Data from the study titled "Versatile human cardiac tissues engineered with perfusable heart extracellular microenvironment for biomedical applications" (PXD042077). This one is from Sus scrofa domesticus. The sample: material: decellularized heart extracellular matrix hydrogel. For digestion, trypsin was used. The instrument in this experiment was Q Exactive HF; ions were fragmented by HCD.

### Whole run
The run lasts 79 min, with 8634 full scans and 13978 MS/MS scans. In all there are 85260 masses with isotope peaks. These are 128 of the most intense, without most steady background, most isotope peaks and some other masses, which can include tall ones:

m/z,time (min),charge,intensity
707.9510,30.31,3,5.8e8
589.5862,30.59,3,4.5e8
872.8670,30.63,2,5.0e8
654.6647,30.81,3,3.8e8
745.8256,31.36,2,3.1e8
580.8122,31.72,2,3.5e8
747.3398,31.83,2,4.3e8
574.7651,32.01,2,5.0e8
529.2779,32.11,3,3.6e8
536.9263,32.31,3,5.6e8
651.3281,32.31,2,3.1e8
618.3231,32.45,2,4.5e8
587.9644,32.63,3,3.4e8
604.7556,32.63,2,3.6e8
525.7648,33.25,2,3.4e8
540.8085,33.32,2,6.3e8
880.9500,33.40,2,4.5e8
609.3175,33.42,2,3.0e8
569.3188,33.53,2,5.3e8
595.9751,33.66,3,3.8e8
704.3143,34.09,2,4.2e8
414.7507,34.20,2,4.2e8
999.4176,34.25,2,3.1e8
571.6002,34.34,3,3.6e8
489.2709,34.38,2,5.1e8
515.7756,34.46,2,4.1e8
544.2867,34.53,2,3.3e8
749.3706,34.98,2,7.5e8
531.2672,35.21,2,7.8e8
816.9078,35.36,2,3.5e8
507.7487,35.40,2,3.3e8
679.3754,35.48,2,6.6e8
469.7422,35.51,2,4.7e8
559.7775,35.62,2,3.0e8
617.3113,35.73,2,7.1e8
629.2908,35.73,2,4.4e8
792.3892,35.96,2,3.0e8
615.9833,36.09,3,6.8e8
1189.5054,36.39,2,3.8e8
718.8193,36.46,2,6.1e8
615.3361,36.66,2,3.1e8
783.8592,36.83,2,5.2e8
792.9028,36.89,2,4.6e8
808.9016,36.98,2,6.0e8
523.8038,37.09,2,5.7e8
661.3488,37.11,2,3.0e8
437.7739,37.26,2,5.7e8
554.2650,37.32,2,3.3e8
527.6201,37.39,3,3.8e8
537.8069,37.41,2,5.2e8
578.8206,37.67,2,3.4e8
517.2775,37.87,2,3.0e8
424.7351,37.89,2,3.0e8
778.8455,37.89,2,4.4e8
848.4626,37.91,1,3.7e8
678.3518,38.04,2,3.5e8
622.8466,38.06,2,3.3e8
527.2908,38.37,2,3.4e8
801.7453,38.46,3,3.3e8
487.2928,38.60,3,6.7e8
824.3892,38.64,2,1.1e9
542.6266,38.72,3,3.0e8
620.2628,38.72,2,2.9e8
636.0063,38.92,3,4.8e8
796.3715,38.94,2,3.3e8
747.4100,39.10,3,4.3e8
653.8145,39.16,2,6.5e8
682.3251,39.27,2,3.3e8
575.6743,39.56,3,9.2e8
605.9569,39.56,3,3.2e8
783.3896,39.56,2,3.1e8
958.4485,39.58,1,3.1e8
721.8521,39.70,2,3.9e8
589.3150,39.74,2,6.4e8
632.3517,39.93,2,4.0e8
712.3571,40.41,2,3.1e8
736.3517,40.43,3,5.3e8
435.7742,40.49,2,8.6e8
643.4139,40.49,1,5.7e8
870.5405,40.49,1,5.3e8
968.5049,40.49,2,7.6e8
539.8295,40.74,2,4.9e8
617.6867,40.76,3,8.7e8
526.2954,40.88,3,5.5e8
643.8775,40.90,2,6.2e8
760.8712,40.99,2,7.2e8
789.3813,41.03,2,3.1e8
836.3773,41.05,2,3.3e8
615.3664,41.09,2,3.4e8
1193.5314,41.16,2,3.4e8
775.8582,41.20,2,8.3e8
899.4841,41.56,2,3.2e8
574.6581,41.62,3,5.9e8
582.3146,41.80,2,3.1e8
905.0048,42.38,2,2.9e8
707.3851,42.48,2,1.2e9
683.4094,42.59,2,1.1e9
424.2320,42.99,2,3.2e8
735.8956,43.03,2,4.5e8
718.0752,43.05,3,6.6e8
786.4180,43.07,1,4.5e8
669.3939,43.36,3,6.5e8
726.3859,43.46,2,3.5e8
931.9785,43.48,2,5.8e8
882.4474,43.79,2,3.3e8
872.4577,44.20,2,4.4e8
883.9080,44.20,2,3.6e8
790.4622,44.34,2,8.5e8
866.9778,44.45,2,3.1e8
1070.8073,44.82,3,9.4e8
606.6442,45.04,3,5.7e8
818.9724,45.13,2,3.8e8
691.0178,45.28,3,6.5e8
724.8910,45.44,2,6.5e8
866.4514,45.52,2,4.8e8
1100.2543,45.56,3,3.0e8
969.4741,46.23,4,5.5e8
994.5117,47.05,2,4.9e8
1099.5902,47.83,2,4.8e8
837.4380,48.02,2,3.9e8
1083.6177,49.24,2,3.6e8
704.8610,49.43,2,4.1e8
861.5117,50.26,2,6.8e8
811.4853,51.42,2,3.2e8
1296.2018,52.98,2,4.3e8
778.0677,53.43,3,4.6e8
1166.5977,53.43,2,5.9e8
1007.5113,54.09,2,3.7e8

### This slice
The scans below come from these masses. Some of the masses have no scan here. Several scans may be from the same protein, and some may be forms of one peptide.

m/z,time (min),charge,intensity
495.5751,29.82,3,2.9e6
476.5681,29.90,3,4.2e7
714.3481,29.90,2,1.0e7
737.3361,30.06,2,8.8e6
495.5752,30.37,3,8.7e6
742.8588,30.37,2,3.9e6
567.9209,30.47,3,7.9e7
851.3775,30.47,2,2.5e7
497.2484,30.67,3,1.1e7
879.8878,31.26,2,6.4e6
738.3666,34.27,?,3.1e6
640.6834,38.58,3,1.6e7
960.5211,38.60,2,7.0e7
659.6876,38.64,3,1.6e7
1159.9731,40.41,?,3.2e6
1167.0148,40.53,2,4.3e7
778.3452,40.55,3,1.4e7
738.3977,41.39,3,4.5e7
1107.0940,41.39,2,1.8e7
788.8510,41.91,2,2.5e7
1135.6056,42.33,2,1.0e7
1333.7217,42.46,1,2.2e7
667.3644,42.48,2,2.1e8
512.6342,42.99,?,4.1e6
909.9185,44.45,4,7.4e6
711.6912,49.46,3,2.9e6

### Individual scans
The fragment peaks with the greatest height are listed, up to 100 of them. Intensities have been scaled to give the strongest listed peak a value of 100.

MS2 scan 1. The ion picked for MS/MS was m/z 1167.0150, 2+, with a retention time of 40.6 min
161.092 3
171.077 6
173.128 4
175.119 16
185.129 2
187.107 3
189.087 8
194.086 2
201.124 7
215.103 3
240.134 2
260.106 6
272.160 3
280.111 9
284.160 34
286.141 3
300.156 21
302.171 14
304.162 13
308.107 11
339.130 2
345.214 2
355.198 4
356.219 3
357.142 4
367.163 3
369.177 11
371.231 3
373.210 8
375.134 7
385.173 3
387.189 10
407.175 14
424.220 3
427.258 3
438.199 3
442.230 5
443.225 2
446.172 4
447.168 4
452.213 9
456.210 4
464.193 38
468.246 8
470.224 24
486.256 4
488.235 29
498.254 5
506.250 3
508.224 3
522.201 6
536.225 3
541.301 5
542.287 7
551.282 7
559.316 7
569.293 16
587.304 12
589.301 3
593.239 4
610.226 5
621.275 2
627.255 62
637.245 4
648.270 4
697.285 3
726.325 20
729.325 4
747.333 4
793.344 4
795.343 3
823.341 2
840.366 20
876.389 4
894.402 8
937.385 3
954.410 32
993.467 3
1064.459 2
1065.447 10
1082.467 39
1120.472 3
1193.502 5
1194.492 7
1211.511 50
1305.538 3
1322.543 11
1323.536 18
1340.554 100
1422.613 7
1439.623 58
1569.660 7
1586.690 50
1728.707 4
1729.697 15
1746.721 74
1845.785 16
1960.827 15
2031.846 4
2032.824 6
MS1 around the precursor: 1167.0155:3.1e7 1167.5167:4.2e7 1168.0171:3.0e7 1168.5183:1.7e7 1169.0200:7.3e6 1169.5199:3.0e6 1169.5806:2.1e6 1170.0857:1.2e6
Possible peptides:
  TSLADVC[+57.0215]FVEEQNNVYC[+57.0215]ER 99%
Source protein: LIM domain binding 3 (A0A4X1VGV3)
Identified fragments: 161.092 = a2+, 171.077 = b2-H2O+, 173.128 = int SL-CO, 175.119 = y1+, 185.129 = int LA, 187.107 = int DV-CO, 189.087 = b2+, 201.124 = int SL, 215.103 = int DV, 260.106 = int VC[+57.0215], 272.160 = int SLA, 280.111 = int C[+57.0215]F-CO, 284.160 = b3-H2O+, 286.141 = int ADV, 300.156 = int LAD, 302.171 = b3+, 304.162 = y2+, 308.107 = int C[+57.0215]F, 345.214 = a4+, 355.198 = b4-H2O+, 373.210 = b4+, 375.134 = int DVC[+57.0215], 387.189 = int SLAD, 407.175 = int VC[+57.0215]F, 446.172 = int ADVC[+57.0215], 447.168 = y3-NH3+, 464.193 = y3+, 470.224 = b5-H2O+, 488.235 = b5+, 522.201 = int DVC[+57.0215]F, 569.293 = b6-H2O+, 587.304 = b6+, 610.226 = y4-NH3+, 627.255 = y4+, 726.325 = y5+, 729.325 = b7-H2O+, 747.333 = b7+, 823.341 = y6-NH3+, 840.366 = y6+, 876.389 = b8-H2O+, 894.402 = b8+, 937.385 = y7-NH3+, 954.410 = y7+, 993.467 = b9+, 1064.459 = y8-H2O+, 1065.447 = y8-NH3+, 1082.467 = y8+, 1193.502 = y9-H2O+, 1194.492 = y9-NH3+, 1211.511 = y9+, 1322.543 = y10-H2O+, 1323.536 = y10-NH3+, 1340.554 = y10+, 1439.623 = y11+, 1569.660 = y12-NH3+, 1586.690 = y12+, 1728.707 = y13-H2O+, 1729.697 = y13-NH3+, 1746.721 = y13+, 1845.785 = y14+, 1960.827 = y15+, 2031.846 = y16+

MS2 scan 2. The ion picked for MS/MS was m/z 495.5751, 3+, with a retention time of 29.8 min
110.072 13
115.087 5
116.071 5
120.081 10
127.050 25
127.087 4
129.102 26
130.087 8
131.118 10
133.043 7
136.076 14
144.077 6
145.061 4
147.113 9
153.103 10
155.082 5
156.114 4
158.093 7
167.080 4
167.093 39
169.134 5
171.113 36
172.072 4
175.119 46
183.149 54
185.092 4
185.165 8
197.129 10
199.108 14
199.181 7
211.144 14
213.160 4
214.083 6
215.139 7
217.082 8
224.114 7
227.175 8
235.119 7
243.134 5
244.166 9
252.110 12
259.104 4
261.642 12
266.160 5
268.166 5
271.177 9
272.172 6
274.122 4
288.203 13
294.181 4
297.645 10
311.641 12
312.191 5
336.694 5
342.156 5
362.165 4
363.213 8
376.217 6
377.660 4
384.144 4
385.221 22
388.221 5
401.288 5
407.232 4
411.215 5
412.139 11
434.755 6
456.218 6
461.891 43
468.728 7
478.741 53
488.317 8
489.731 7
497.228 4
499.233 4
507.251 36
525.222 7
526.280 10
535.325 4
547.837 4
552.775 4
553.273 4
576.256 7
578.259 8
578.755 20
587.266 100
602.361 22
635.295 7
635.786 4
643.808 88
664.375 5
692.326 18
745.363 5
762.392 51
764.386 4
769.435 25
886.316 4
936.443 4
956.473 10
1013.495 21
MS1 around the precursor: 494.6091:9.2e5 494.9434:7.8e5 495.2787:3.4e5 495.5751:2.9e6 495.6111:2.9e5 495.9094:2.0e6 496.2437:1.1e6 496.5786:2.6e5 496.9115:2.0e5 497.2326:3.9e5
Possible peptides:
  TPLC[+57.0215]GH[+57.0215]C[+57.0215]NSIIR 90%
Source protein: LIM domain binding 3 (A0A4X1VGV3)
Identified fragments: 110.072 = Imm-H, 133.043 = Imm-C(cam), 158.093 = y1-NH3+, 171.113 = a2+, 175.119 = y1+, 183.149 = int PL-CO, 199.108 = b2+, 199.181 = int II-CO, 211.144 = int PL, 224.114 = int GH[+57.0215]-CO, 227.175 = int II, 252.110 = int GH[+57.0215], 271.177 = y2-NH3+, 274.122 = int LC[+57.0215], 288.203 = y2+, 294.181 = b3-H2O+, 312.191 = b3+, 362.165 = b6++, 401.288 = y3+, 412.139 = int C[+57.0215]GH[+57.0215], 461.891 = y11+++, 478.741 = y7++, 488.317 = y4+, 507.251 = y8++, 525.222 = int LC[+57.0215]GH[+57.0215], 578.259 = y9-H2O++, 578.755 = y9-NH3++, 587.266 = y9++, 602.361 = y5+, 635.295 = y10-NH3++, 643.808 = y10++, 745.363 = y6-NH3+, 762.392 = y6+, 956.473 = y7+, 1013.495 = y8+

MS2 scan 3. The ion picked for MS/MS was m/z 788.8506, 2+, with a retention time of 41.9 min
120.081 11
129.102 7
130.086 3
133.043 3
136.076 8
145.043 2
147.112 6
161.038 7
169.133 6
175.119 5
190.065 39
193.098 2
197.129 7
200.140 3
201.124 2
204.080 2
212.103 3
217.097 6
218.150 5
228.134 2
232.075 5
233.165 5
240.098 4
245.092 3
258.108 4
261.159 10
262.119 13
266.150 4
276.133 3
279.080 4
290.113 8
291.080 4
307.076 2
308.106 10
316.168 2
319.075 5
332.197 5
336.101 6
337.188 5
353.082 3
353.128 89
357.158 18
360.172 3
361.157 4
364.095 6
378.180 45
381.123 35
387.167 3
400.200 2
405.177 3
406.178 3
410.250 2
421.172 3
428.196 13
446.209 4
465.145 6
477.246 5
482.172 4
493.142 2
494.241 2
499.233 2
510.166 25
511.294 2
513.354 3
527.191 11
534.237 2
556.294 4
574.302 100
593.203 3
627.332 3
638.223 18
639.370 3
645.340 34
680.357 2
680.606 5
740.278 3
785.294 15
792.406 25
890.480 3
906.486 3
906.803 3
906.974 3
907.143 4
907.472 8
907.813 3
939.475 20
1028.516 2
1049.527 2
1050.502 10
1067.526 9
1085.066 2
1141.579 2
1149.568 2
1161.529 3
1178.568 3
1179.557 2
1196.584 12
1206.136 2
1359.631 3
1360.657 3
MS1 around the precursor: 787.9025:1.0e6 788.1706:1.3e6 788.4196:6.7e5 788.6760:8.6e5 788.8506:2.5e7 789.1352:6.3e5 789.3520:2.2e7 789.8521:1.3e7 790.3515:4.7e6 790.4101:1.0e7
Possible peptides:
  [+57.0215]-C[+57.0215]YEQFFAPVC[+57.0215]AK 70%
  other 30%
Source protein: LIM domain binding 3 (A0A4X1VGV3), if the peptide is right
Identified fragments: 120.081 = Imm-F, 129.102 = y1-H2O+, 130.086 = y1-NH3+, 133.043 = Imm-C(cam), 136.076 = Imm-Y, 147.112 = y1+, 169.133 = int PV-CO, 190.065 = a1+, 197.129 = int PV, 200.140 = y2-H2O+, 201.124 = y2-NH3+, 204.080 = int C[+57.0215]A-CO, 218.150 = y2+, 232.075 = int C[+57.0215]A, 240.098 = int EQ-H2O, 258.108 = int EQ, 276.133 = int QF, 316.168 = int FAP, 353.128 = a2+, 357.158 = int PVC[+57.0215], 360.172 = y3-H2O+, 361.157 = y3-NH3+, 378.180 = y3+, 381.123 = b2+, 387.167 = int EQF-H2O, 405.177 = int EQF, 421.172 = int YEQ, 428.196 = int APVC[+57.0215], 477.246 = y4+, 482.172 = a3+, 494.241 = int QFFA, 510.166 = b3+, 574.302 = y5+, 638.223 = b4+, 645.340 = y6+, 785.294 = b5+, 792.406 = y7+, 939.475 = y8+, 1050.502 = y9-NH3+, 1067.526 = y9+, 1178.568 = y10-H2O+, 1179.557 = y10-NH3+, 1196.584 = y10+, 1359.631 = y11+

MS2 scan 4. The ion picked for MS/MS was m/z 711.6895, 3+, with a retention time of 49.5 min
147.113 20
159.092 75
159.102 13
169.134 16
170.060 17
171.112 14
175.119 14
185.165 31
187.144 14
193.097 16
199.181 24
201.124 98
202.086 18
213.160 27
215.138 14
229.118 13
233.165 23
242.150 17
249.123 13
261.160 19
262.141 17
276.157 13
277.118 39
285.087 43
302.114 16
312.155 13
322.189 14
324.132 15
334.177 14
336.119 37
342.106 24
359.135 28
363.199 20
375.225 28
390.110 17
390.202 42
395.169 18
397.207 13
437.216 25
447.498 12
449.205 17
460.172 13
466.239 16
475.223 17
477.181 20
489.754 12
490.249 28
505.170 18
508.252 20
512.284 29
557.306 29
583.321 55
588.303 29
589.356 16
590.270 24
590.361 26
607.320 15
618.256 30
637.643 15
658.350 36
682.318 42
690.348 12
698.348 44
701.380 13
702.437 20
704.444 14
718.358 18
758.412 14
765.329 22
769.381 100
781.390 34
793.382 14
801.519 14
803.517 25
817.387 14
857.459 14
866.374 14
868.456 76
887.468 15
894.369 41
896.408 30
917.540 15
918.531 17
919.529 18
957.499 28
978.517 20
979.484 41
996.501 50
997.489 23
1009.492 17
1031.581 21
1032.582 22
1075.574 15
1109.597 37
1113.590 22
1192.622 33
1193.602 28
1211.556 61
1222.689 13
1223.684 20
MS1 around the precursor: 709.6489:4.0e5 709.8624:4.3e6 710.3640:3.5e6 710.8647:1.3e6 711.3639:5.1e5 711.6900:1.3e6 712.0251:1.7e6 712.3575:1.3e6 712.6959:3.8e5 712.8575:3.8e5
Possible peptides:
  WDGYLFELLQVADAHLDK 90%
Source protein: Histidine-rich glycoprotein (HRG, A0A481B9A6)
Identified fragments: 147.113 = y1+, 159.092 = Imm-W, 262.141 = y2+, 302.114 = b2+, 322.189 = int AHL, 324.132 = int DAH, 334.177 = int GYL, 336.119 = int DGY, 359.135 = b3+, 375.225 = y3+, 390.202 = int LFE, 395.169 = int ADAH, 437.216 = int DAHL, 449.205 = int DGYL, 489.754 = y9-H2O++, 490.249 = y9-NH3++, 512.284 = y4+, 583.321 = y5+, 698.348 = y6+, 769.381 = y7+, 868.456 = y8+, 979.484 = y9-NH3+, 996.501 = y9+, 1109.597 = y10+, 1222.689 = y11+, 1223.684 = y11+ isotope

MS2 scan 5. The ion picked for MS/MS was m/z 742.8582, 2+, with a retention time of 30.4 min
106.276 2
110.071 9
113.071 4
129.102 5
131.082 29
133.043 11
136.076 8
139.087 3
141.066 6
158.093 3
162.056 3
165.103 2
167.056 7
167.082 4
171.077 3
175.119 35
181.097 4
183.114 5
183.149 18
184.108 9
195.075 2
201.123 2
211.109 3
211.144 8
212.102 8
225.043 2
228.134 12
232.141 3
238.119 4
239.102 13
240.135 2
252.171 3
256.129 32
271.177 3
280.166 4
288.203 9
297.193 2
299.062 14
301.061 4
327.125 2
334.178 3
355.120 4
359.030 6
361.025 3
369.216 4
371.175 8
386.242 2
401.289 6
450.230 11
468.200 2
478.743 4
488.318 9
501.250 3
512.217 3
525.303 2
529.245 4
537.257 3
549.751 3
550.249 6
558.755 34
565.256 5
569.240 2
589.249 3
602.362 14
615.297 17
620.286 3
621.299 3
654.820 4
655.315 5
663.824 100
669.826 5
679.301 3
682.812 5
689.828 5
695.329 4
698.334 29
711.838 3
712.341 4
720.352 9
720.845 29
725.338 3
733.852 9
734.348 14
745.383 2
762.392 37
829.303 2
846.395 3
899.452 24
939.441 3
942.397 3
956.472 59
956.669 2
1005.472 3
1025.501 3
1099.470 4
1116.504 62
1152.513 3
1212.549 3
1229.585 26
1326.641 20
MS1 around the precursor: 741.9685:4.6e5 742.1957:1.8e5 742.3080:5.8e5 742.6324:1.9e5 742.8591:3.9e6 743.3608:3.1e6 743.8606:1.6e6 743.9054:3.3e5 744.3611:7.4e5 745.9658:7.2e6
The same neutral mass as scan 2, at another charge. A modification may sit on another residue here, which would move the fragments between the two sites. The peaks in common include that scan's y1+, y2+, y3+, y4+, y5+ and y6+.
Possible peptides:
  [+57.0215]-TPLC[+57.0215]GHC[+57.0215]NSIIR 85%
  other 15%
Source protein: LIM domain binding 3 (A0A4X1VGV3)
Identified fragments: 110.071 = Imm-H, 131.082 = a1+, 133.043 = Imm-C(cam), 158.093 = y1-NH3+, 175.119 = y1+, 183.114 = int SI-H2O, 183.149 = int PL-CO, 201.123 = int SI, 211.144 = int PL, 228.134 = a2+, 238.119 = b2-H2O+, 256.129 = b2+, 271.177 = y2-NH3+, 288.203 = y2+, 355.120 = int C[+57.0215]GH, 369.216 = b3+, 371.175 = int PLC[+57.0215], 401.289 = y3+, 450.230 = y7++, 468.200 = int LC[+57.0215]GH, 478.743 = y8++, 488.318 = y4+, 501.250 = a4+, 529.245 = b4+, 549.751 = y9-H2O++, 558.755 = y9++, 565.256 = int PLC[+57.0215]GH, 602.362 = y5+, 615.297 = y10++, 654.820 = y11-H2O++, 655.315 = y11-NH3++, 663.824 = y11++, 733.852 = precursor-H2O++, 734.348 = precursor-NH3++, 762.392 = y6+, 899.452 = y7+, 939.441 = y8-NH3+, 956.472 = y8+, 1099.470 = y9-NH3+, 1116.504 = y9+, 1229.585 = y10+, 1326.641 = y11+

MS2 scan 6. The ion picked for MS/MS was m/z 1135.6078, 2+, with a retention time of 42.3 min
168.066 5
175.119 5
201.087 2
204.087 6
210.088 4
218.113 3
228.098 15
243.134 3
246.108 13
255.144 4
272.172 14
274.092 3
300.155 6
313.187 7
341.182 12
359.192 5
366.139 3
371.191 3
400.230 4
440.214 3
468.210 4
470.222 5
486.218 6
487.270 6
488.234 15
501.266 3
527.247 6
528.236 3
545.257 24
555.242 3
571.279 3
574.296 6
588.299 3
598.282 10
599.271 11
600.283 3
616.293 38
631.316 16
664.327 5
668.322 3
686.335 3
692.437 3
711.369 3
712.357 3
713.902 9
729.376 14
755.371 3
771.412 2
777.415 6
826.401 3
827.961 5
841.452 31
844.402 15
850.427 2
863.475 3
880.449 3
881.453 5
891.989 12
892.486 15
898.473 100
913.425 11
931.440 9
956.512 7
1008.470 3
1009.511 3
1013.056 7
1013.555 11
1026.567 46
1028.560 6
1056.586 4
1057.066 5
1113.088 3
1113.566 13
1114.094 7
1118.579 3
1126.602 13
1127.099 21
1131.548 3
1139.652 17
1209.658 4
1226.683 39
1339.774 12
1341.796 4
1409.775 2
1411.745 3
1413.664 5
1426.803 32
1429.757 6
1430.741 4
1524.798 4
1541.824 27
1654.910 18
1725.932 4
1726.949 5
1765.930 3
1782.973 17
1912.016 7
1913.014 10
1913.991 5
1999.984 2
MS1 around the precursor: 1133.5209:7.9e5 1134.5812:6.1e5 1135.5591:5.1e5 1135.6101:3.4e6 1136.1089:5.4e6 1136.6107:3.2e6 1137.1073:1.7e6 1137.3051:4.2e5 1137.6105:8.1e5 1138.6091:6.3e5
Possible peptides:
  [+57.0215]-TSLEGALDSLSLKGPLGSSQPR 70%
  other 30%
Source protein: LIM domain binding 3 (A0A4X1VGV3), if the peptide is right
Identified fragments: 175.119 = y1+, 218.113 = a2+, 228.098 = b2-H2O+, 243.134 = int LE, 246.108 = b2+, 255.144 = y2-NH3+, 272.172 = y2+, 300.155 = int LEG, 341.182 = b3-H2O+, 359.192 = b3+, 371.191 = int LEGA, 400.230 = y3+, 470.222 = b4-H2O+, 488.234 = b4+, 527.247 = b5-H2O+, 545.257 = b5+, 574.296 = y5+, 588.299 = a6+, 598.282 = b6-H2O+, 616.293 = b6+, 631.316 = y6+, 711.369 = b7-H2O+, 713.902 = y14++, 729.376 = b7+, 771.412 = y15++, 826.401 = b8-H2O+, 827.961 = y16++, 841.452 = y8+, 844.402 = b8+, 863.475 = y17++, 881.453 = y9-NH3+, 891.989 = y18++, 892.486 = b18++, 898.473 = y9+, 913.425 = b9-H2O+, 931.440 = b9+, 956.512 = y19++, 1013.056 = y20++, 1013.555 = y20++ isotope, 1026.567 = y10+, 1126.602 = precursor-H2O++, 1127.099 = precursor-NH3++, 1131.548 = b11+, 1139.652 = y11+, 1209.658 = y12-NH3+, 1226.683 = y12+, 1339.774 = y13+, 1409.775 = y14-NH3+, 1411.745 = b14-H2O+, 1426.803 = y14+, 1429.757 = b14+, 1524.798 = y15-NH3+, 1541.824 = y15+, 1654.910 = y16+, 1725.932 = y17+, 1726.949 = y17+ isotope, 1765.930 = b18-H2O+, 1782.973 = y18+, 1912.016 = y19+, 1913.014 = y19+ isotope

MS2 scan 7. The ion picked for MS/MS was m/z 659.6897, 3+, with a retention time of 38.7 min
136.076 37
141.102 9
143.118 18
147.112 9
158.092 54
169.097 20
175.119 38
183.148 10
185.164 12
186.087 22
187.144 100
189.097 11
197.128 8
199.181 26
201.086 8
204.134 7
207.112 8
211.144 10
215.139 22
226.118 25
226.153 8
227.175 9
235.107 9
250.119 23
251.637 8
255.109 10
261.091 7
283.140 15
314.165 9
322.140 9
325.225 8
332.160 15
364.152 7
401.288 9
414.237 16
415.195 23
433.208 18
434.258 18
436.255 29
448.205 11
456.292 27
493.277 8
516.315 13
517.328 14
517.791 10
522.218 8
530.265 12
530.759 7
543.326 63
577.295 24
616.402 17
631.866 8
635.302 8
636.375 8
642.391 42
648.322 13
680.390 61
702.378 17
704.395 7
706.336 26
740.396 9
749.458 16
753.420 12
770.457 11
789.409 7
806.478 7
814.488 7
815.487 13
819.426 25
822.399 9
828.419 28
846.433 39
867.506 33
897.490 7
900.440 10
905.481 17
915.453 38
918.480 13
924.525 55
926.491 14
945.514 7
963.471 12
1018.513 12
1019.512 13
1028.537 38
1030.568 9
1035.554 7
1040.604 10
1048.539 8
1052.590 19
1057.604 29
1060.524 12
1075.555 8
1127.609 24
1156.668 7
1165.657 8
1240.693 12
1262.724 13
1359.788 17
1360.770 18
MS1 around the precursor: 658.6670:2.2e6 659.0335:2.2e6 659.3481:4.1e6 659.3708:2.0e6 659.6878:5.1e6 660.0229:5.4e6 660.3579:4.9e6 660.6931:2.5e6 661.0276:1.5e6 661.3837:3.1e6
Possible peptides:
  [+57.0215]-GAPAYTPPLQGPQVSPLAR 70%
  other 30%
Source protein: LIM domain binding 3 (A0A4X1VGV3), if the peptide is right
Identified fragments: 136.076 = Imm-Y, 158.092 = a2+, 175.119 = y1+, 186.087 = b2+, 283.140 = b3+, 332.160 = int PAY, 433.208 = int PAYT, 434.258 = y8++, 436.255 = int PPLQ, 456.292 = y4+, 493.277 = int PPLQG, 517.791 = y10-H2O++, 530.265 = int PAYTP, 543.326 = y5+, 631.866 = y12++, 642.391 = y6+, 680.390 = y13++, 753.420 = y7-NH3+, 770.457 = y7+, 867.506 = y8+, 924.525 = y9+, 1035.554 = y10-NH3+, 1052.590 = y10+, 1165.657 = y11+, 1262.724 = y12+, 1359.788 = y13+

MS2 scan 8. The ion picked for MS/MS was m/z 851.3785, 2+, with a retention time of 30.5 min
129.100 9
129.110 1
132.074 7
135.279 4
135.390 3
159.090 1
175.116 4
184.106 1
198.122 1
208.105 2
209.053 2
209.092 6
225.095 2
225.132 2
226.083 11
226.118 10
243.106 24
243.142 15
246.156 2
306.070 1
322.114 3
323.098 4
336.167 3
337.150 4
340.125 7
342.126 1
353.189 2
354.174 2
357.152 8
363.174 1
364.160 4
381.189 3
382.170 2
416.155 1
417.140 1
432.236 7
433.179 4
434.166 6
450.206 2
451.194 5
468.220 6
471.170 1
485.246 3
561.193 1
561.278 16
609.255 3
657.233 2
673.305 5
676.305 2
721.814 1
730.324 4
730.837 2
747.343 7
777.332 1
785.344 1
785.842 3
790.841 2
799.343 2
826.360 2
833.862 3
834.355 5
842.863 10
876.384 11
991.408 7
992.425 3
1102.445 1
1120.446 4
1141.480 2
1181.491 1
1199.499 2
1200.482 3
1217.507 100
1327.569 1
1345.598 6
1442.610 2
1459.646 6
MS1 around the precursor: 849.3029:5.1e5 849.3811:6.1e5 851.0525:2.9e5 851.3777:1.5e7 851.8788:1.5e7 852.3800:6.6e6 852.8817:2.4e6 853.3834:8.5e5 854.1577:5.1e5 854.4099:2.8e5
Possible peptides:
  NQNKPEDEADEWAR 99%
Source protein: LIM domain binding 3 (A0A4X1VGV3)
Identified fragments: 159.090 = Imm-W, 175.116 = y1+, 225.095 = b2-H2O+, 226.083 = b2-NH3+, 243.106 = b2+, 246.156 = y2+, 340.125 = b3-NH3+, 342.126 = int PED, 357.152 = b3+, 432.236 = y3+, 468.220 = b4-NH3+, 471.170 = int PEDE, 485.246 = b4+, 561.278 = y4+, 609.255 = y10++, 657.233 = int PEDEAD, 673.305 = y11++, 676.305 = y5+, 721.814 = y12-NH3++, 730.324 = y12++, 747.343 = y6+, 785.344 = y13-H2O++, 785.842 = y13-NH3++, 826.360 = b7+, 842.863 = precursor-NH3++, 876.384 = y7+, 991.408 = y8+, 1102.445 = y9-H2O+, 1120.446 = y9+, 1141.480 = b10+, 1199.499 = y10-H2O+, 1200.482 = y10-NH3+, 1217.507 = y10+, 1345.598 = y11+, 1442.610 = y12-NH3+, 1459.646 = y12+

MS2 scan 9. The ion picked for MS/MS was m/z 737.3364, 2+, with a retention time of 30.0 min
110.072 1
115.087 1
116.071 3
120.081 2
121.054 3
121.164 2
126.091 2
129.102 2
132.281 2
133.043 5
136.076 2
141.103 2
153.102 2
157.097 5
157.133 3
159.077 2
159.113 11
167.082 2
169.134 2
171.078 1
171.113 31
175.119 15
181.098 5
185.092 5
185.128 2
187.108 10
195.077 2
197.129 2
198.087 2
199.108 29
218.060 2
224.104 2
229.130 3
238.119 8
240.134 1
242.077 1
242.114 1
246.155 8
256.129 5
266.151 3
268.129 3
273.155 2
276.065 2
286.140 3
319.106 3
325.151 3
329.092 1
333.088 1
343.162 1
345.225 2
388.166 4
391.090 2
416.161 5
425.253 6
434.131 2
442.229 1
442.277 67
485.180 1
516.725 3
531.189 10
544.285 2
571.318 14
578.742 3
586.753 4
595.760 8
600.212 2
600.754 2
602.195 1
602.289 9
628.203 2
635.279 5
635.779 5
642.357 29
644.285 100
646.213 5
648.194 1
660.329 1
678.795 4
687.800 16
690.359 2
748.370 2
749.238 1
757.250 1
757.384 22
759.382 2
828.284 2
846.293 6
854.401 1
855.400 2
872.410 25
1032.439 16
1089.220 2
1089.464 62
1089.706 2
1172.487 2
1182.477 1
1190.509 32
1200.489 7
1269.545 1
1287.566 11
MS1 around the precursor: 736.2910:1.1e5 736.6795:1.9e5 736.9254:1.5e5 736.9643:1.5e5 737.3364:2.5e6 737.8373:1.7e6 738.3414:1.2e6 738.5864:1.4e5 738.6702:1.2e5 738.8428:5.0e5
Possible peptides:
  VSPTGC[+57.0215]DDAEPVAR 99%
Source protein: Histidine-rich glycoprotein (HRG, A0A481B9A6)
Identified fragments: 133.043 = Imm-C(cam), 157.097 = int SP-CO, 159.077 = int TG, 159.113 = a2+, 167.082 = int SP-H2O, 169.134 = int PV-CO, 171.113 = int VA, 175.119 = y1+, 181.098 = int PT-H2O, 185.092 = int SP, 187.108 = b2+, 197.129 = int PV, 199.108 = int PT, 218.060 = int GC[+57.0215], 229.130 = y2-NH3+, 238.119 = int PTG-H2O, 246.155 = y2+, 256.129 = int PTG, 266.151 = b3-H2O+, 268.129 = int SPT-H2O, 276.065 = int C[+57.0215]D, 286.140 = int SPT, 319.106 = int TGC[+57.0215], 333.088 = int GC[+57.0215]D, 343.162 = int SPTG, 345.225 = y3+, 391.090 = int C[+57.0215]DD, 416.161 = int PTGC[+57.0215], 425.253 = y4-NH3+, 434.131 = int TGC[+57.0215]D, 442.229 = b5+, 442.277 = y4+, 516.725 = y9++, 531.189 = int PTGC[+57.0215]D, 571.318 = y5+, 586.753 = y11-H2O++, 595.760 = y11++, 635.279 = y12-H2O++, 635.779 = y12-H2O++ isotope, 642.357 = y6+, 644.285 = y12++, 646.213 = int PTGC[+57.0215]DD, 678.795 = y13-H2O++, 687.800 = y13++, 757.384 = y7+, 854.401 = y8-H2O+, 872.410 = y8+, 1032.439 = y9+, 1089.464 = y10+, 1190.509 = y11+, 1269.545 = y12-H2O+, 1287.566 = y12+

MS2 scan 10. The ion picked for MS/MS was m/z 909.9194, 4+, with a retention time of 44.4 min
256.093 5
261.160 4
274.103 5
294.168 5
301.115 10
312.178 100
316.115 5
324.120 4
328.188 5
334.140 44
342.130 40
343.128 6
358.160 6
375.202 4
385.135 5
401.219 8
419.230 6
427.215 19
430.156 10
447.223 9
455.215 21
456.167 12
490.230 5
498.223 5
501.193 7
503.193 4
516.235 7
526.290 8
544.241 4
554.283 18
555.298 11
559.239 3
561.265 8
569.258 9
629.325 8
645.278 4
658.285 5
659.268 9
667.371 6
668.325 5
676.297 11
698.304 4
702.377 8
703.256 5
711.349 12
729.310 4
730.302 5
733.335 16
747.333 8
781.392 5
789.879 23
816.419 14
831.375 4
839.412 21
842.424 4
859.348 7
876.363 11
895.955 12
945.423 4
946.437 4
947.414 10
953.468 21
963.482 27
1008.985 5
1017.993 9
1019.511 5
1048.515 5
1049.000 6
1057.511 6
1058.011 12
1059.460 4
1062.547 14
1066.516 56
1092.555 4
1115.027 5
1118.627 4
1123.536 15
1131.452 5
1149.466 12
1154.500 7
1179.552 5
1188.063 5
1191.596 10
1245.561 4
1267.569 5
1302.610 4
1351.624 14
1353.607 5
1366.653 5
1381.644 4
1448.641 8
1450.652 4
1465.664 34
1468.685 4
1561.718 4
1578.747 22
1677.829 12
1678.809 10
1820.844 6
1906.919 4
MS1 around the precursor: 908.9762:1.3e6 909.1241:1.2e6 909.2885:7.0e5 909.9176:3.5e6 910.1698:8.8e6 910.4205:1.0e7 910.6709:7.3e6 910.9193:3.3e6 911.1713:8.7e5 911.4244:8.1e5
Possible peptides:
  ADFINDAEASDLENPEDIVINC[+57.0215]EVFNFKDHR 99%
Source protein: Histidine-rich glycoprotein (HRG, A0A481B9A6)
Identified fragments: 256.093 = int ASD-H2O, 261.160 = int FI, 274.103 = int ASD, 294.168 = y2-H2O+, 301.115 = int NDA, 312.178 = y2+, 316.115 = int DAE, 324.120 = int PED-H2O, 328.188 = int DIV, 334.140 = b3+, 342.130 = int PED, 358.160 = int DLE, 375.202 = int FIN, 419.230 = a4+, 430.156 = int NDAE, 447.223 = b4+, 455.215 = int PEDI, 490.230 = int DFIN, 503.193 = int NC[+57.0215]EV, 544.241 = b5-NH3+, 554.283 = int PEDIV, 555.298 = y4+, 561.265 = b5+, 658.285 = b6-H2O+, 659.268 = b6-NH3+, 667.371 = int PEDIVI, 676.297 = b6+, 702.377 = y5+, 711.349 = y17+++, 729.310 = b7-H2O+, 730.302 = b7-NH3+, 733.335 = y11++, 747.333 = b7+, 789.879 = y12++, 816.419 = y6+, 839.412 = y13++, 859.348 = b8-NH3+, 876.363 = b8+, 895.955 = y14++, 947.414 = b9+, 953.468 = y15++, 963.482 = y7+, 1008.985 = y16-H2O++, 1017.993 = y16++, 1057.511 = y17-H2O++, 1058.011 = y17-NH3++, 1062.547 = y8+, 1066.516 = y17++, 1115.027 = y18-NH3++, 1123.536 = y18++, 1131.452 = b11-H2O+, 1149.466 = b11+, 1179.552 = y19-NH3++, 1188.063 = y19++, 1191.596 = y9+, 1351.624 = y10+, 1448.641 = y11-NH3+, 1465.664 = y11+, 1561.718 = y12-NH3+, 1578.747 = y12+, 1677.829 = y13+

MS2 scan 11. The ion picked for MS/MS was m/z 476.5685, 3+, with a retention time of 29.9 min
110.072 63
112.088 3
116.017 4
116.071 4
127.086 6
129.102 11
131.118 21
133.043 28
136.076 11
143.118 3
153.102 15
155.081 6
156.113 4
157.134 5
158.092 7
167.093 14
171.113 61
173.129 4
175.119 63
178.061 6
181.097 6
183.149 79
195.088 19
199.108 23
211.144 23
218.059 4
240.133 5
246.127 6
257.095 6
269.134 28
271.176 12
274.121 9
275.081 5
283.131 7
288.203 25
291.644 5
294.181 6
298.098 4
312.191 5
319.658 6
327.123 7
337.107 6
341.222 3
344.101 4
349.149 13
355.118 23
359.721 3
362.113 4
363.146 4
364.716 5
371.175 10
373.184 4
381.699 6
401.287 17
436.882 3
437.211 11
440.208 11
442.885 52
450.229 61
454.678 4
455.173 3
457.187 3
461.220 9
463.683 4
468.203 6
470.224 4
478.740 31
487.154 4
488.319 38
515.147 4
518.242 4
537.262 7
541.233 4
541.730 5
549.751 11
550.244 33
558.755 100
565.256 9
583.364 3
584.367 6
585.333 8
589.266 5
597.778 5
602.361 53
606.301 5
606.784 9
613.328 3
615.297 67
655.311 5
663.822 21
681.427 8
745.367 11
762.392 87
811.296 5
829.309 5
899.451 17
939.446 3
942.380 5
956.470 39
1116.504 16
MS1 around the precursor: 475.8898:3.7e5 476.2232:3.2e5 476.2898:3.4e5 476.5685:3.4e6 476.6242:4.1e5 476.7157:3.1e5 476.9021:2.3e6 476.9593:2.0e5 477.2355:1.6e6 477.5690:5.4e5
Relative to scan 5, this peptide measures about 57.02 Da lighter. The peaks in common include scan 5's y7+, y7++, y8+, y8++, y9+, y9++, y10++ and y11++. Moved by the same mass: scan 5's b2+ to 199.108, b3+ to 312.191.
Possible peptides:
  TPLC[+57.0215]GHC[+57.0215]NSIIR 99%
Source protein: LIM domain binding 3 (A0A4X1VGV3)
Identified fragments: 110.072 = Imm-H, 112.088 = Imm-R-NH3, 133.043 = Imm-C(cam), 158.092 = y1-NH3+, 167.093 = int GH-CO, 171.113 = a2+, 175.119 = y1+, 181.097 = b2-H2O+, 183.149 = int PL-CO, 195.088 = int GH, 199.108 = b2+, 211.144 = int PL, 218.059 = int C[+57.0215]G, 246.127 = int LC[+57.0215]-CO, 271.176 = y2-NH3+, 274.121 = int LC[+57.0215], 275.081 = int C[+57.0215]N, 288.203 = y2+, 294.181 = b3-H2O+, 298.098 = int HC[+57.0215], 312.191 = b3+, 344.101 = int C[+57.0215]NS-H2O, 355.118 = int C[+57.0215]GH, 362.113 = int C[+57.0215]NS, 371.175 = int PLC[+57.0215], 373.184 = y6-NH3++, 381.699 = y6++, 401.287 = y3+, 442.885 = y11+++, 450.229 = y7++, 468.203 = int LC[+57.0215]GH, 470.224 = y8-NH3++, 478.740 = y8++, 488.319 = y4+, 515.147 = int C[+57.0215]GHC[+57.0215], 549.751 = y9-H2O++, 550.244 = y9-NH3++, 558.755 = y9++, 565.256 = int PLC[+57.0215]GH, 585.333 = y5-NH3+, 602.361 = y5+, 606.784 = y10-NH3++, 615.297 = y10++, 655.311 = y11-NH3++, 663.822 = y11++, 745.367 = y6-NH3+, 762.392 = y6+, 899.451 = y7+, 939.446 = y8-NH3+, 956.470 = y8+, 1116.504 = y9+

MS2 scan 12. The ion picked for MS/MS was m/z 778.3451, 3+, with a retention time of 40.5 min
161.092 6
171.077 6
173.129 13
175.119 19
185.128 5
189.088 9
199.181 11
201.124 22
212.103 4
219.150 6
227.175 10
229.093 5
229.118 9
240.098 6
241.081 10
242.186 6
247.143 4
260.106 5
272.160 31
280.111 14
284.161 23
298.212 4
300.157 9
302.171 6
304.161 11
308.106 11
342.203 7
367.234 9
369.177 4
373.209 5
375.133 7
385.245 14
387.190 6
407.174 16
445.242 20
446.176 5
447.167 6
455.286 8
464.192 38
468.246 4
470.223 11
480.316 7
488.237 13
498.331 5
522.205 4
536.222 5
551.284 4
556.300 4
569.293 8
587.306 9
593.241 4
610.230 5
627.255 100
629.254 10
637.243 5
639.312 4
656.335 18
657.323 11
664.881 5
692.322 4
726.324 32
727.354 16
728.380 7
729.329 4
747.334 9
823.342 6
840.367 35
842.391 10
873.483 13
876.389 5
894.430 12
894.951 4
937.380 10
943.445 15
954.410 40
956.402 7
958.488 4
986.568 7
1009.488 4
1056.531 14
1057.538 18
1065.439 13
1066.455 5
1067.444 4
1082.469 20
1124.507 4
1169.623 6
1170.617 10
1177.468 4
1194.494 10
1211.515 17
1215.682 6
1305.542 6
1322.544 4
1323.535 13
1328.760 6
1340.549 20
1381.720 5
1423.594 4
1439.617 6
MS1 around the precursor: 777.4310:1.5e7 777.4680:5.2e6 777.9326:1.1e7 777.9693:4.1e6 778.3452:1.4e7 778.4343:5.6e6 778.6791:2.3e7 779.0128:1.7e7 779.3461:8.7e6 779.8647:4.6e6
The same neutral mass as scan 1, in a different charge state and at about the same time. The peaks in common include that scan's y4+, y5+, y6+, y7+, y8+, y9+, y10+ and y11+.
Possible peptides:
  TSLADVC[+57.0215]FVEEQNNVYC[+57.0215]ER 99%
Source protein: LIM domain binding 3 (A0A4X1VGV3)
Identified fragments: 161.092 = a2+, 171.077 = b2-H2O+, 173.129 = int SL-CO, 175.119 = y1+, 185.128 = int LA, 189.088 = b2+, 201.124 = int SL, 219.150 = int FV-CO, 229.093 = int NN, 229.118 = int VE, 247.143 = int FV, 260.106 = int VC[+57.0215], 272.160 = int SLA, 280.111 = int C[+57.0215]F-CO, 284.161 = b3-H2O+, 300.157 = int LAD, 302.171 = b3+, 304.161 = y2+, 308.106 = int C[+57.0215]F, 373.209 = b4+, 375.133 = int DVC[+57.0215], 387.190 = int SLAD, 407.174 = int VC[+57.0215]F, 447.167 = y3-NH3+, 464.192 = y3+, 470.223 = b5-H2O+, 488.237 = b5+, 522.205 = int DVC[+57.0215]F, 569.293 = b6-H2O+, 587.306 = b6+, 610.230 = y4-NH3+, 627.255 = y4+, 726.324 = y5+, 729.329 = b7-H2O+, 747.334 = b7+, 823.342 = y6-NH3+, 840.367 = y6+, 876.389 = b8-H2O+, 937.380 = y7-NH3+, 954.410 = y7+, 1065.439 = y8-NH3+, 1082.469 = y8+, 1194.494 = y9-NH3+, 1211.515 = y9+, 1322.544 = y10-H2O+, 1323.535 = y10-NH3+, 1340.549 = y10+, 1439.617 = y11+

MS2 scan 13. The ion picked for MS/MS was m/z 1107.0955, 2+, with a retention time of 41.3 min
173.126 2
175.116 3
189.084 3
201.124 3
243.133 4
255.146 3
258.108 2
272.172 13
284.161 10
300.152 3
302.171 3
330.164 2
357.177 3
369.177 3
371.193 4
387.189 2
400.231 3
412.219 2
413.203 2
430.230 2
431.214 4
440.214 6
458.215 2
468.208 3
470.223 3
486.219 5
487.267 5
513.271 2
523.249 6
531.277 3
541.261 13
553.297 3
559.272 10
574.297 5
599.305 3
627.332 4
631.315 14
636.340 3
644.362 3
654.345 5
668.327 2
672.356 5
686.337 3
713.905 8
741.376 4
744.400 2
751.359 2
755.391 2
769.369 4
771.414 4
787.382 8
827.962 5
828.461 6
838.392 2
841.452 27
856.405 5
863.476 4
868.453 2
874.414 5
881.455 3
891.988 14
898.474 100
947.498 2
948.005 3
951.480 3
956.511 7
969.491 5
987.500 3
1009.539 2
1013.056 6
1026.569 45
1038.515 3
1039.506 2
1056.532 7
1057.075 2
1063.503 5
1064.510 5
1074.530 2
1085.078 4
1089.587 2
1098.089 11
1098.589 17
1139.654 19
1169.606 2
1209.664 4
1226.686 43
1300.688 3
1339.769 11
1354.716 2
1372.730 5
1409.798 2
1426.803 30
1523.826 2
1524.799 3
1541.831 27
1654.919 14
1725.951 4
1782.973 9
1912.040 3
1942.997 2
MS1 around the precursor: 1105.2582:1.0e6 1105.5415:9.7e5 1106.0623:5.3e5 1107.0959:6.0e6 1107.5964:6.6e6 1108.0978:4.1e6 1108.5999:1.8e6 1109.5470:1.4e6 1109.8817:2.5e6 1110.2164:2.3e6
Possible peptides:
  TSLEGALDSLSLKGPLGSSQPR 99%
Source protein: LIM domain binding 3 (A0A4X1VGV3)
Identified fragments: 189.084 = b2+, 201.124 = int SL, 243.133 = int LE, 255.146 = y2-NH3+, 258.108 = int EGA, 272.172 = y2+, 284.161 = b3-H2O+, 302.171 = b3+, 330.164 = int SLE, 357.177 = int GALD, 371.193 = int LEGA, 387.189 = int SLEG, 400.231 = y3+, 413.203 = b4-H2O+, 431.214 = b4+, 470.223 = b5-H2O+, 487.267 = y4+, 531.277 = a6+, 541.261 = b6-H2O+, 559.272 = b6+, 574.297 = y5+, 631.315 = y6+, 644.362 = a7+, 654.345 = b7-H2O+, 672.356 = b7+, 713.905 = y14++, 744.400 = y7+, 769.369 = b8-H2O+, 771.414 = y15++, 787.382 = b8+, 827.962 = y16++, 828.461 = y16++ isotope, 841.452 = y8+, 856.405 = b9-H2O+, 863.476 = y17++, 874.414 = b9+, 881.455 = y9-NH3+, 891.988 = y18++, 898.474 = y9+, 947.498 = y19-H2O++, 948.005 = y19-NH3++, 956.511 = y19++, 969.491 = b10-H2O+, 987.500 = b10+, 1009.539 = y10-NH3+, 1013.056 = y20++, 1026.569 = y10+, 1074.530 = b11+, 1098.089 = precursor-H2O++, 1098.589 = precursor-NH3++, 1139.654 = y11+, 1169.606 = b12-H2O+, 1209.664 = y12-NH3+, 1226.686 = y12+, 1339.769 = y13+, 1354.716 = b14-H2O+, 1372.730 = b14+, 1426.803 = y14+, 1523.826 = y15-H2O+, 1524.799 = y15-NH3+, 1541.831 = y15+, 1654.919 = y16+, 1725.951 = y17+, 1782.973 = y18+

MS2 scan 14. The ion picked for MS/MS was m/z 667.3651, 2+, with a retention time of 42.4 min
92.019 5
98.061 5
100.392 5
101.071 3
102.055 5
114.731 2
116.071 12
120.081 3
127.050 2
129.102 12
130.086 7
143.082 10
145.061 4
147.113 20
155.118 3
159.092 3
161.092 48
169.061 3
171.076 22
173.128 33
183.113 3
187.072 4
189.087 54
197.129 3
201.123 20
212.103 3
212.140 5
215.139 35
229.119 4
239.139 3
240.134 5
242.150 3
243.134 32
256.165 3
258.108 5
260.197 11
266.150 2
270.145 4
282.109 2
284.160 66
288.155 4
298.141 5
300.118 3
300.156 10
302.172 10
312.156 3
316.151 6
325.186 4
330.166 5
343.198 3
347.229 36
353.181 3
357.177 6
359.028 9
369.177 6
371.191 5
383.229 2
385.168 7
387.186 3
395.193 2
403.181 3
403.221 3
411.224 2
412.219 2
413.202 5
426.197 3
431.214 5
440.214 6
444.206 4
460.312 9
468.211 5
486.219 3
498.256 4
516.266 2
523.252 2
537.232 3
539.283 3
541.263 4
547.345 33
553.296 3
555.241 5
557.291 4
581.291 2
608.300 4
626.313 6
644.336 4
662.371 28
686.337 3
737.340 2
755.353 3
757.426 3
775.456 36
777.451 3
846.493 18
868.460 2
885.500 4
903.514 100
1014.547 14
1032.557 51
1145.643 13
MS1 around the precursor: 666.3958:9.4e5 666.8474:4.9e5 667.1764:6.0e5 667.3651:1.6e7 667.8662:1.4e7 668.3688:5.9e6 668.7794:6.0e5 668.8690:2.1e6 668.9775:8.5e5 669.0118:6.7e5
Compared with scan 13, the neutral mass is about 879.46 Da lighter. Shared peaks include that scan's b2+, b3+ and b4+. Moved by the same mass: scan 13's y10+ to 147.113 (y1+ here), y11+ to 260.197 (y2+ here), y12+ to 347.229 (y3+ here), y13+ to 460.312 (y4+ here), y14+ to 547.345 (y5+ here).
Possible peptides:
  TSLEGALDSLSLK 99%
Source protein: LIM domain binding 3 (A0A4X1VGV3)
Identified fragments: 102.055 = Imm-E, 129.102 = y1-H2O+, 130.086 = y1-NH3+, 147.113 = y1+, 161.092 = a2+, 169.061 = int EG-H2O, 171.076 = b2-H2O+, 173.128 = int SL-CO, 183.113 = int SL-H2O, 187.072 = int EG, 189.087 = b2+, 201.123 = int SL, 215.139 = int LE-CO, 229.119 = int LD, 242.150 = int GAL, 243.134 = int LE, 258.108 = int EGA, 260.197 = y2+, 270.145 = int SLS-H2O, 284.160 = b3-H2O+, 288.155 = int SLS, 298.141 = int LDS-H2O, 300.156 = int LEG, 302.172 = b3+, 312.156 = int SLE-H2O, 316.151 = int LDS, 330.166 = int SLE, 347.229 = y3+, 357.177 = int GALD, 371.191 = int LEGA, 387.186 = int SLEG, 403.181 = int DSLS, 403.221 = a4+, 413.202 = b4-H2O+, 431.214 = b4+, 460.312 = y4+, 541.263 = b6-H2O+, 547.345 = y5+, 662.371 = y6+, 775.456 = y7+, 846.493 = y8+, 885.500 = y9-H2O+, 903.514 = y9+, 1014.547 = y10-H2O+, 1032.557 = y10+, 1145.643 = y11+

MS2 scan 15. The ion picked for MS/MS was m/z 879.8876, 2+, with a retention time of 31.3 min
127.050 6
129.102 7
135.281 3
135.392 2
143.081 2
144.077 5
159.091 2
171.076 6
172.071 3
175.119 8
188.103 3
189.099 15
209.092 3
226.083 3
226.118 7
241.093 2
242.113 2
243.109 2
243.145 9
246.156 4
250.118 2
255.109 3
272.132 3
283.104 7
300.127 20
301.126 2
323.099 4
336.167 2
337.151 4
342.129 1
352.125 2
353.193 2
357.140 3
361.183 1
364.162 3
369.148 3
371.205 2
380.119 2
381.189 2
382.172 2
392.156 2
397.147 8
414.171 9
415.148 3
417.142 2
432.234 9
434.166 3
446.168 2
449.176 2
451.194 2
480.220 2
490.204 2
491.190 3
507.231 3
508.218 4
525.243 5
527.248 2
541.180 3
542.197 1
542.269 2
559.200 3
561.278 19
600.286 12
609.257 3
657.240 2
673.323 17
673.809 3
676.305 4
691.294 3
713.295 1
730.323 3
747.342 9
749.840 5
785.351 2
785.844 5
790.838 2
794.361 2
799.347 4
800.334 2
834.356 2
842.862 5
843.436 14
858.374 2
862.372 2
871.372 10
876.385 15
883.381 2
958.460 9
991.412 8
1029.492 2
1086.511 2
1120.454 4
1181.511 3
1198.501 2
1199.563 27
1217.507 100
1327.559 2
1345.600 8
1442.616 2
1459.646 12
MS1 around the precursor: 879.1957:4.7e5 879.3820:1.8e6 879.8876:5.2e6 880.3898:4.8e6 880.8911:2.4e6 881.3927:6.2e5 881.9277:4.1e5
Compared with scan 8, this peptide measures about 57.02 Da heavier. The peaks in common include that scan's y7+, y8+, y9+, y10+, y10++, y11+, y12+ and y12++. Shifted by that mass: scan 8's b2+ to 300.127, b3+ to 414.171, b4+ to 542.269, b10+ to 1198.501.
Possible peptides:
  [+57.0215]-NQNKPEDEADEWAR 80%
  other 20%
Source protein: LIM domain binding 3 (A0A4X1VGV3), if the peptide is right
Identified fragments: 144.077 = a1+, 159.091 = Imm-W, 172.071 = b1+, 175.119 = y1+, 243.109 = int QN, 243.145 = int NK, 246.156 = y2+, 272.132 = a2+, 283.104 = b2-NH3+, 300.127 = b2+, 342.129 = int PED, 371.205 = int QNK, 397.147 = b3-NH3+, 414.171 = b3+, 432.234 = y3+, 525.243 = b4-NH3+, 542.269 = b4+, 561.278 = y4+, 609.257 = y10++, 657.240 = int PEDEAD, 676.305 = y5+, 730.323 = y12++, 747.342 = y6+, 785.351 = y13-H2O++, 785.844 = y13-NH3++, 794.361 = y13++, 858.374 = y7-H2O+, 871.372 = precursor-NH3++, 876.385 = y7+, 991.412 = y8+, 1120.454 = y9+, 1198.501 = b10+, 1217.507 = y10+, 1345.600 = y11+, 1442.616 = y12-NH3+, 1459.646 = y12+

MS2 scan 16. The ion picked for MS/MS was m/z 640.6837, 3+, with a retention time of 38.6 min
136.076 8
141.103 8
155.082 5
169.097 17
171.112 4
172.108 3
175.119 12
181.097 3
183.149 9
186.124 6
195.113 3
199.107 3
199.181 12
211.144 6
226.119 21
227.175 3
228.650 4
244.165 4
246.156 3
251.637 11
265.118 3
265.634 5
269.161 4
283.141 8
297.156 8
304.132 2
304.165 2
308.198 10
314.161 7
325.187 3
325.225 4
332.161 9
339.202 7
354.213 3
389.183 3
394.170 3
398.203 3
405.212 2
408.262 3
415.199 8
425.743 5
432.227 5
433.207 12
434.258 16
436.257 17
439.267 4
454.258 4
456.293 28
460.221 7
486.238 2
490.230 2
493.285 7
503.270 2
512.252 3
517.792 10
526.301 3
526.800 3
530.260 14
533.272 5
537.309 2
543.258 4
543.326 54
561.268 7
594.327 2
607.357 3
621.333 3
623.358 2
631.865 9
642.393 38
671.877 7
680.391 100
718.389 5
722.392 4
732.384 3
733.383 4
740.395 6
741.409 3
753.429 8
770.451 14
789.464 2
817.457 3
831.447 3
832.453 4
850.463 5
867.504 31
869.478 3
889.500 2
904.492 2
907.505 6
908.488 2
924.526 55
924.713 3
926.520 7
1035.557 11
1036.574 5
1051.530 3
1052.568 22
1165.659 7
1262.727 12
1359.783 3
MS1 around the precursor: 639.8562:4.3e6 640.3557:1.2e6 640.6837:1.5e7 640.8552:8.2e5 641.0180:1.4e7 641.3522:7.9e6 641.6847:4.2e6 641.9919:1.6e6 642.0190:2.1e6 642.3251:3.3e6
Possible peptides:
  GAPAYTPPLQGPQVSPLAR 99%
Source protein: LIM domain binding 3 (A0A4X1VGV3)
Identified fragments: 136.076 = Imm-Y, 141.103 = int AP-CO, 155.082 = int GP, 169.097 = int AP, 171.112 = int TP-CO, 175.119 = y1+, 181.097 = int TP-H2O, 183.149 = int PL-CO, 195.113 = int PP, 199.107 = int TP, 211.144 = int PL, 226.119 = b3+, 228.650 = y4++, 246.156 = y2+, 265.118 = int YT, 269.161 = a4+, 283.141 = int QGP, 297.156 = b4+, 308.198 = int PPL, 325.187 = int PQV, 332.161 = int PAY, 339.202 = int PLQ, 425.743 = y8-NH3++, 432.227 = a5+, 433.207 = int PAYT, 434.258 = y8++, 436.257 = int PPLQ, 439.267 = y4-NH3+, 454.258 = y9-NH3++, 456.293 = y4+, 460.221 = b5+, 517.792 = y10-H2O++, 526.301 = y5-NH3+, 526.800 = y10++, 530.260 = int PAYTP, 533.272 = a6+, 543.258 = b6-H2O+, 543.326 = y5+, 561.268 = b6+, 621.333 = int PLQGPQ, 631.865 = y12++, 642.393 = y6+, 671.877 = y13-NH3++, 680.391 = y13++, 753.429 = y7-NH3+, 770.451 = y7+, 867.504 = y8+, 907.505 = y9-NH3+, 924.526 = y9+, 1035.557 = y10-NH3+, 1165.659 = y11+, 1262.727 = y12+, 1359.783 = y13+

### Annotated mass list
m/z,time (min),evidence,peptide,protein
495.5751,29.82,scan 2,TPLC[+57.0215]GH[+57.0215]C[+57.0215]NSIIR,LIM domain binding 3 (A0A4X1VGV3)
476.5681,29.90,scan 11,TPLC[+57.0215]GHC[+57.0215]NSIIR,LIM domain binding 3 (A0A4X1VGV3)
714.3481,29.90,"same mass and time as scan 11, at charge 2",TPLC[+57.0215]GHC[+57.0215]NSIIR,LIM domain binding 3 (A0A4X1VGV3)
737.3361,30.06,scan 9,VSPTGC[+57.0215]DDAEPVAR,HRG
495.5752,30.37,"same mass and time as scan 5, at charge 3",[+57.0215]-TPLC[+57.0215]GHC[+57.0215]NSIIR,LIM domain binding 3 (A0A4X1VGV3)
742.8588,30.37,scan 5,[+57.0215]-TPLC[+57.0215]GHC[+57.0215]NSIIR,LIM domain binding 3 (A0A4X1VGV3)
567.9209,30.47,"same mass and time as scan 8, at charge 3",NQNKPEDEADEWAR,LIM domain binding 3 (A0A4X1VGV3)
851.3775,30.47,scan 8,NQNKPEDEADEWAR,LIM domain binding 3 (A0A4X1VGV3)
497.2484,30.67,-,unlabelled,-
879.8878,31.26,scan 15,[+57.0215]-NQNKPEDEADEWAR (uncertain),"LIM domain binding 3 (A0A4X1VGV3), if the peptide is right"
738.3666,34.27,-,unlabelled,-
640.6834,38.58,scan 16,GAPAYTPPLQGPQVSPLAR,LIM domain binding 3 (A0A4X1VGV3)
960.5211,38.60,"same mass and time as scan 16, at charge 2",GAPAYTPPLQGPQVSPLAR,LIM domain binding 3 (A0A4X1VGV3)
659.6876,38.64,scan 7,[+57.0215]-GAPAYTPPLQGPQVSPLAR (uncertain),"LIM domain binding 3 (A0A4X1VGV3), if the peptide is right"
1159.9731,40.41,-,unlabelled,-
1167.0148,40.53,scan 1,TSLADVC[+57.0215]FVEEQNNVYC[+57.0215]ER,LIM domain binding 3 (A0A4X1VGV3)
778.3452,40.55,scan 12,TSLADVC[+57.0215]FVEEQNNVYC[+57.0215]ER,LIM domain binding 3 (A0A4X1VGV3)
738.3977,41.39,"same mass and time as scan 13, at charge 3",TSLEGALDSLSLKGPLGSSQPR,LIM domain binding 3 (A0A4X1VGV3)
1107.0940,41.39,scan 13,TSLEGALDSLSLKGPLGSSQPR,LIM domain binding 3 (A0A4X1VGV3)
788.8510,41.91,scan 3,[+57.0215]-C[+57.0215]YEQFFAPVC[+57.0215]AK (uncertain),"LIM domain binding 3 (A0A4X1VGV3), if the peptide is right"
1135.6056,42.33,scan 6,[+57.0215]-TSLEGALDSLSLKGPLGSSQPR (uncertain),"LIM domain binding 3 (A0A4X1VGV3), if the peptide is right"
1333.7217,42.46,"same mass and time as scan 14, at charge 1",TSLEGALDSLSLK,LIM domain binding 3 (A0A4X1VGV3)
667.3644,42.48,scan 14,TSLEGALDSLSLK,LIM domain binding 3 (A0A4X1VGV3)
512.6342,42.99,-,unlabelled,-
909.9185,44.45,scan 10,ADFINDAEASDLENPEDIVINC[+57.0215]EVFNFKDHR,HRG
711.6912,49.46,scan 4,WDGYLFELLQVADAHLDK,HRG

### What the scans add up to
- Scans 1, 2, 5, 8, 11, 12, 13, 14 and 16: 6 peptides of LIM domain binding 3 (A0A4X1VGV3). These scans cover residues 172-193, 252-265, 501-519, 534-545 and 568-586 of its 713 residues. Scans 3, 6, 7 and 15 may belong here too.
- Scans 4, 9 and 10: 3 peptides of Histidine-rich glycoprotein (HRG, A0A481B9A6). These scans cover residues 22-35, 46-63 and 220-250 of its 553 residues.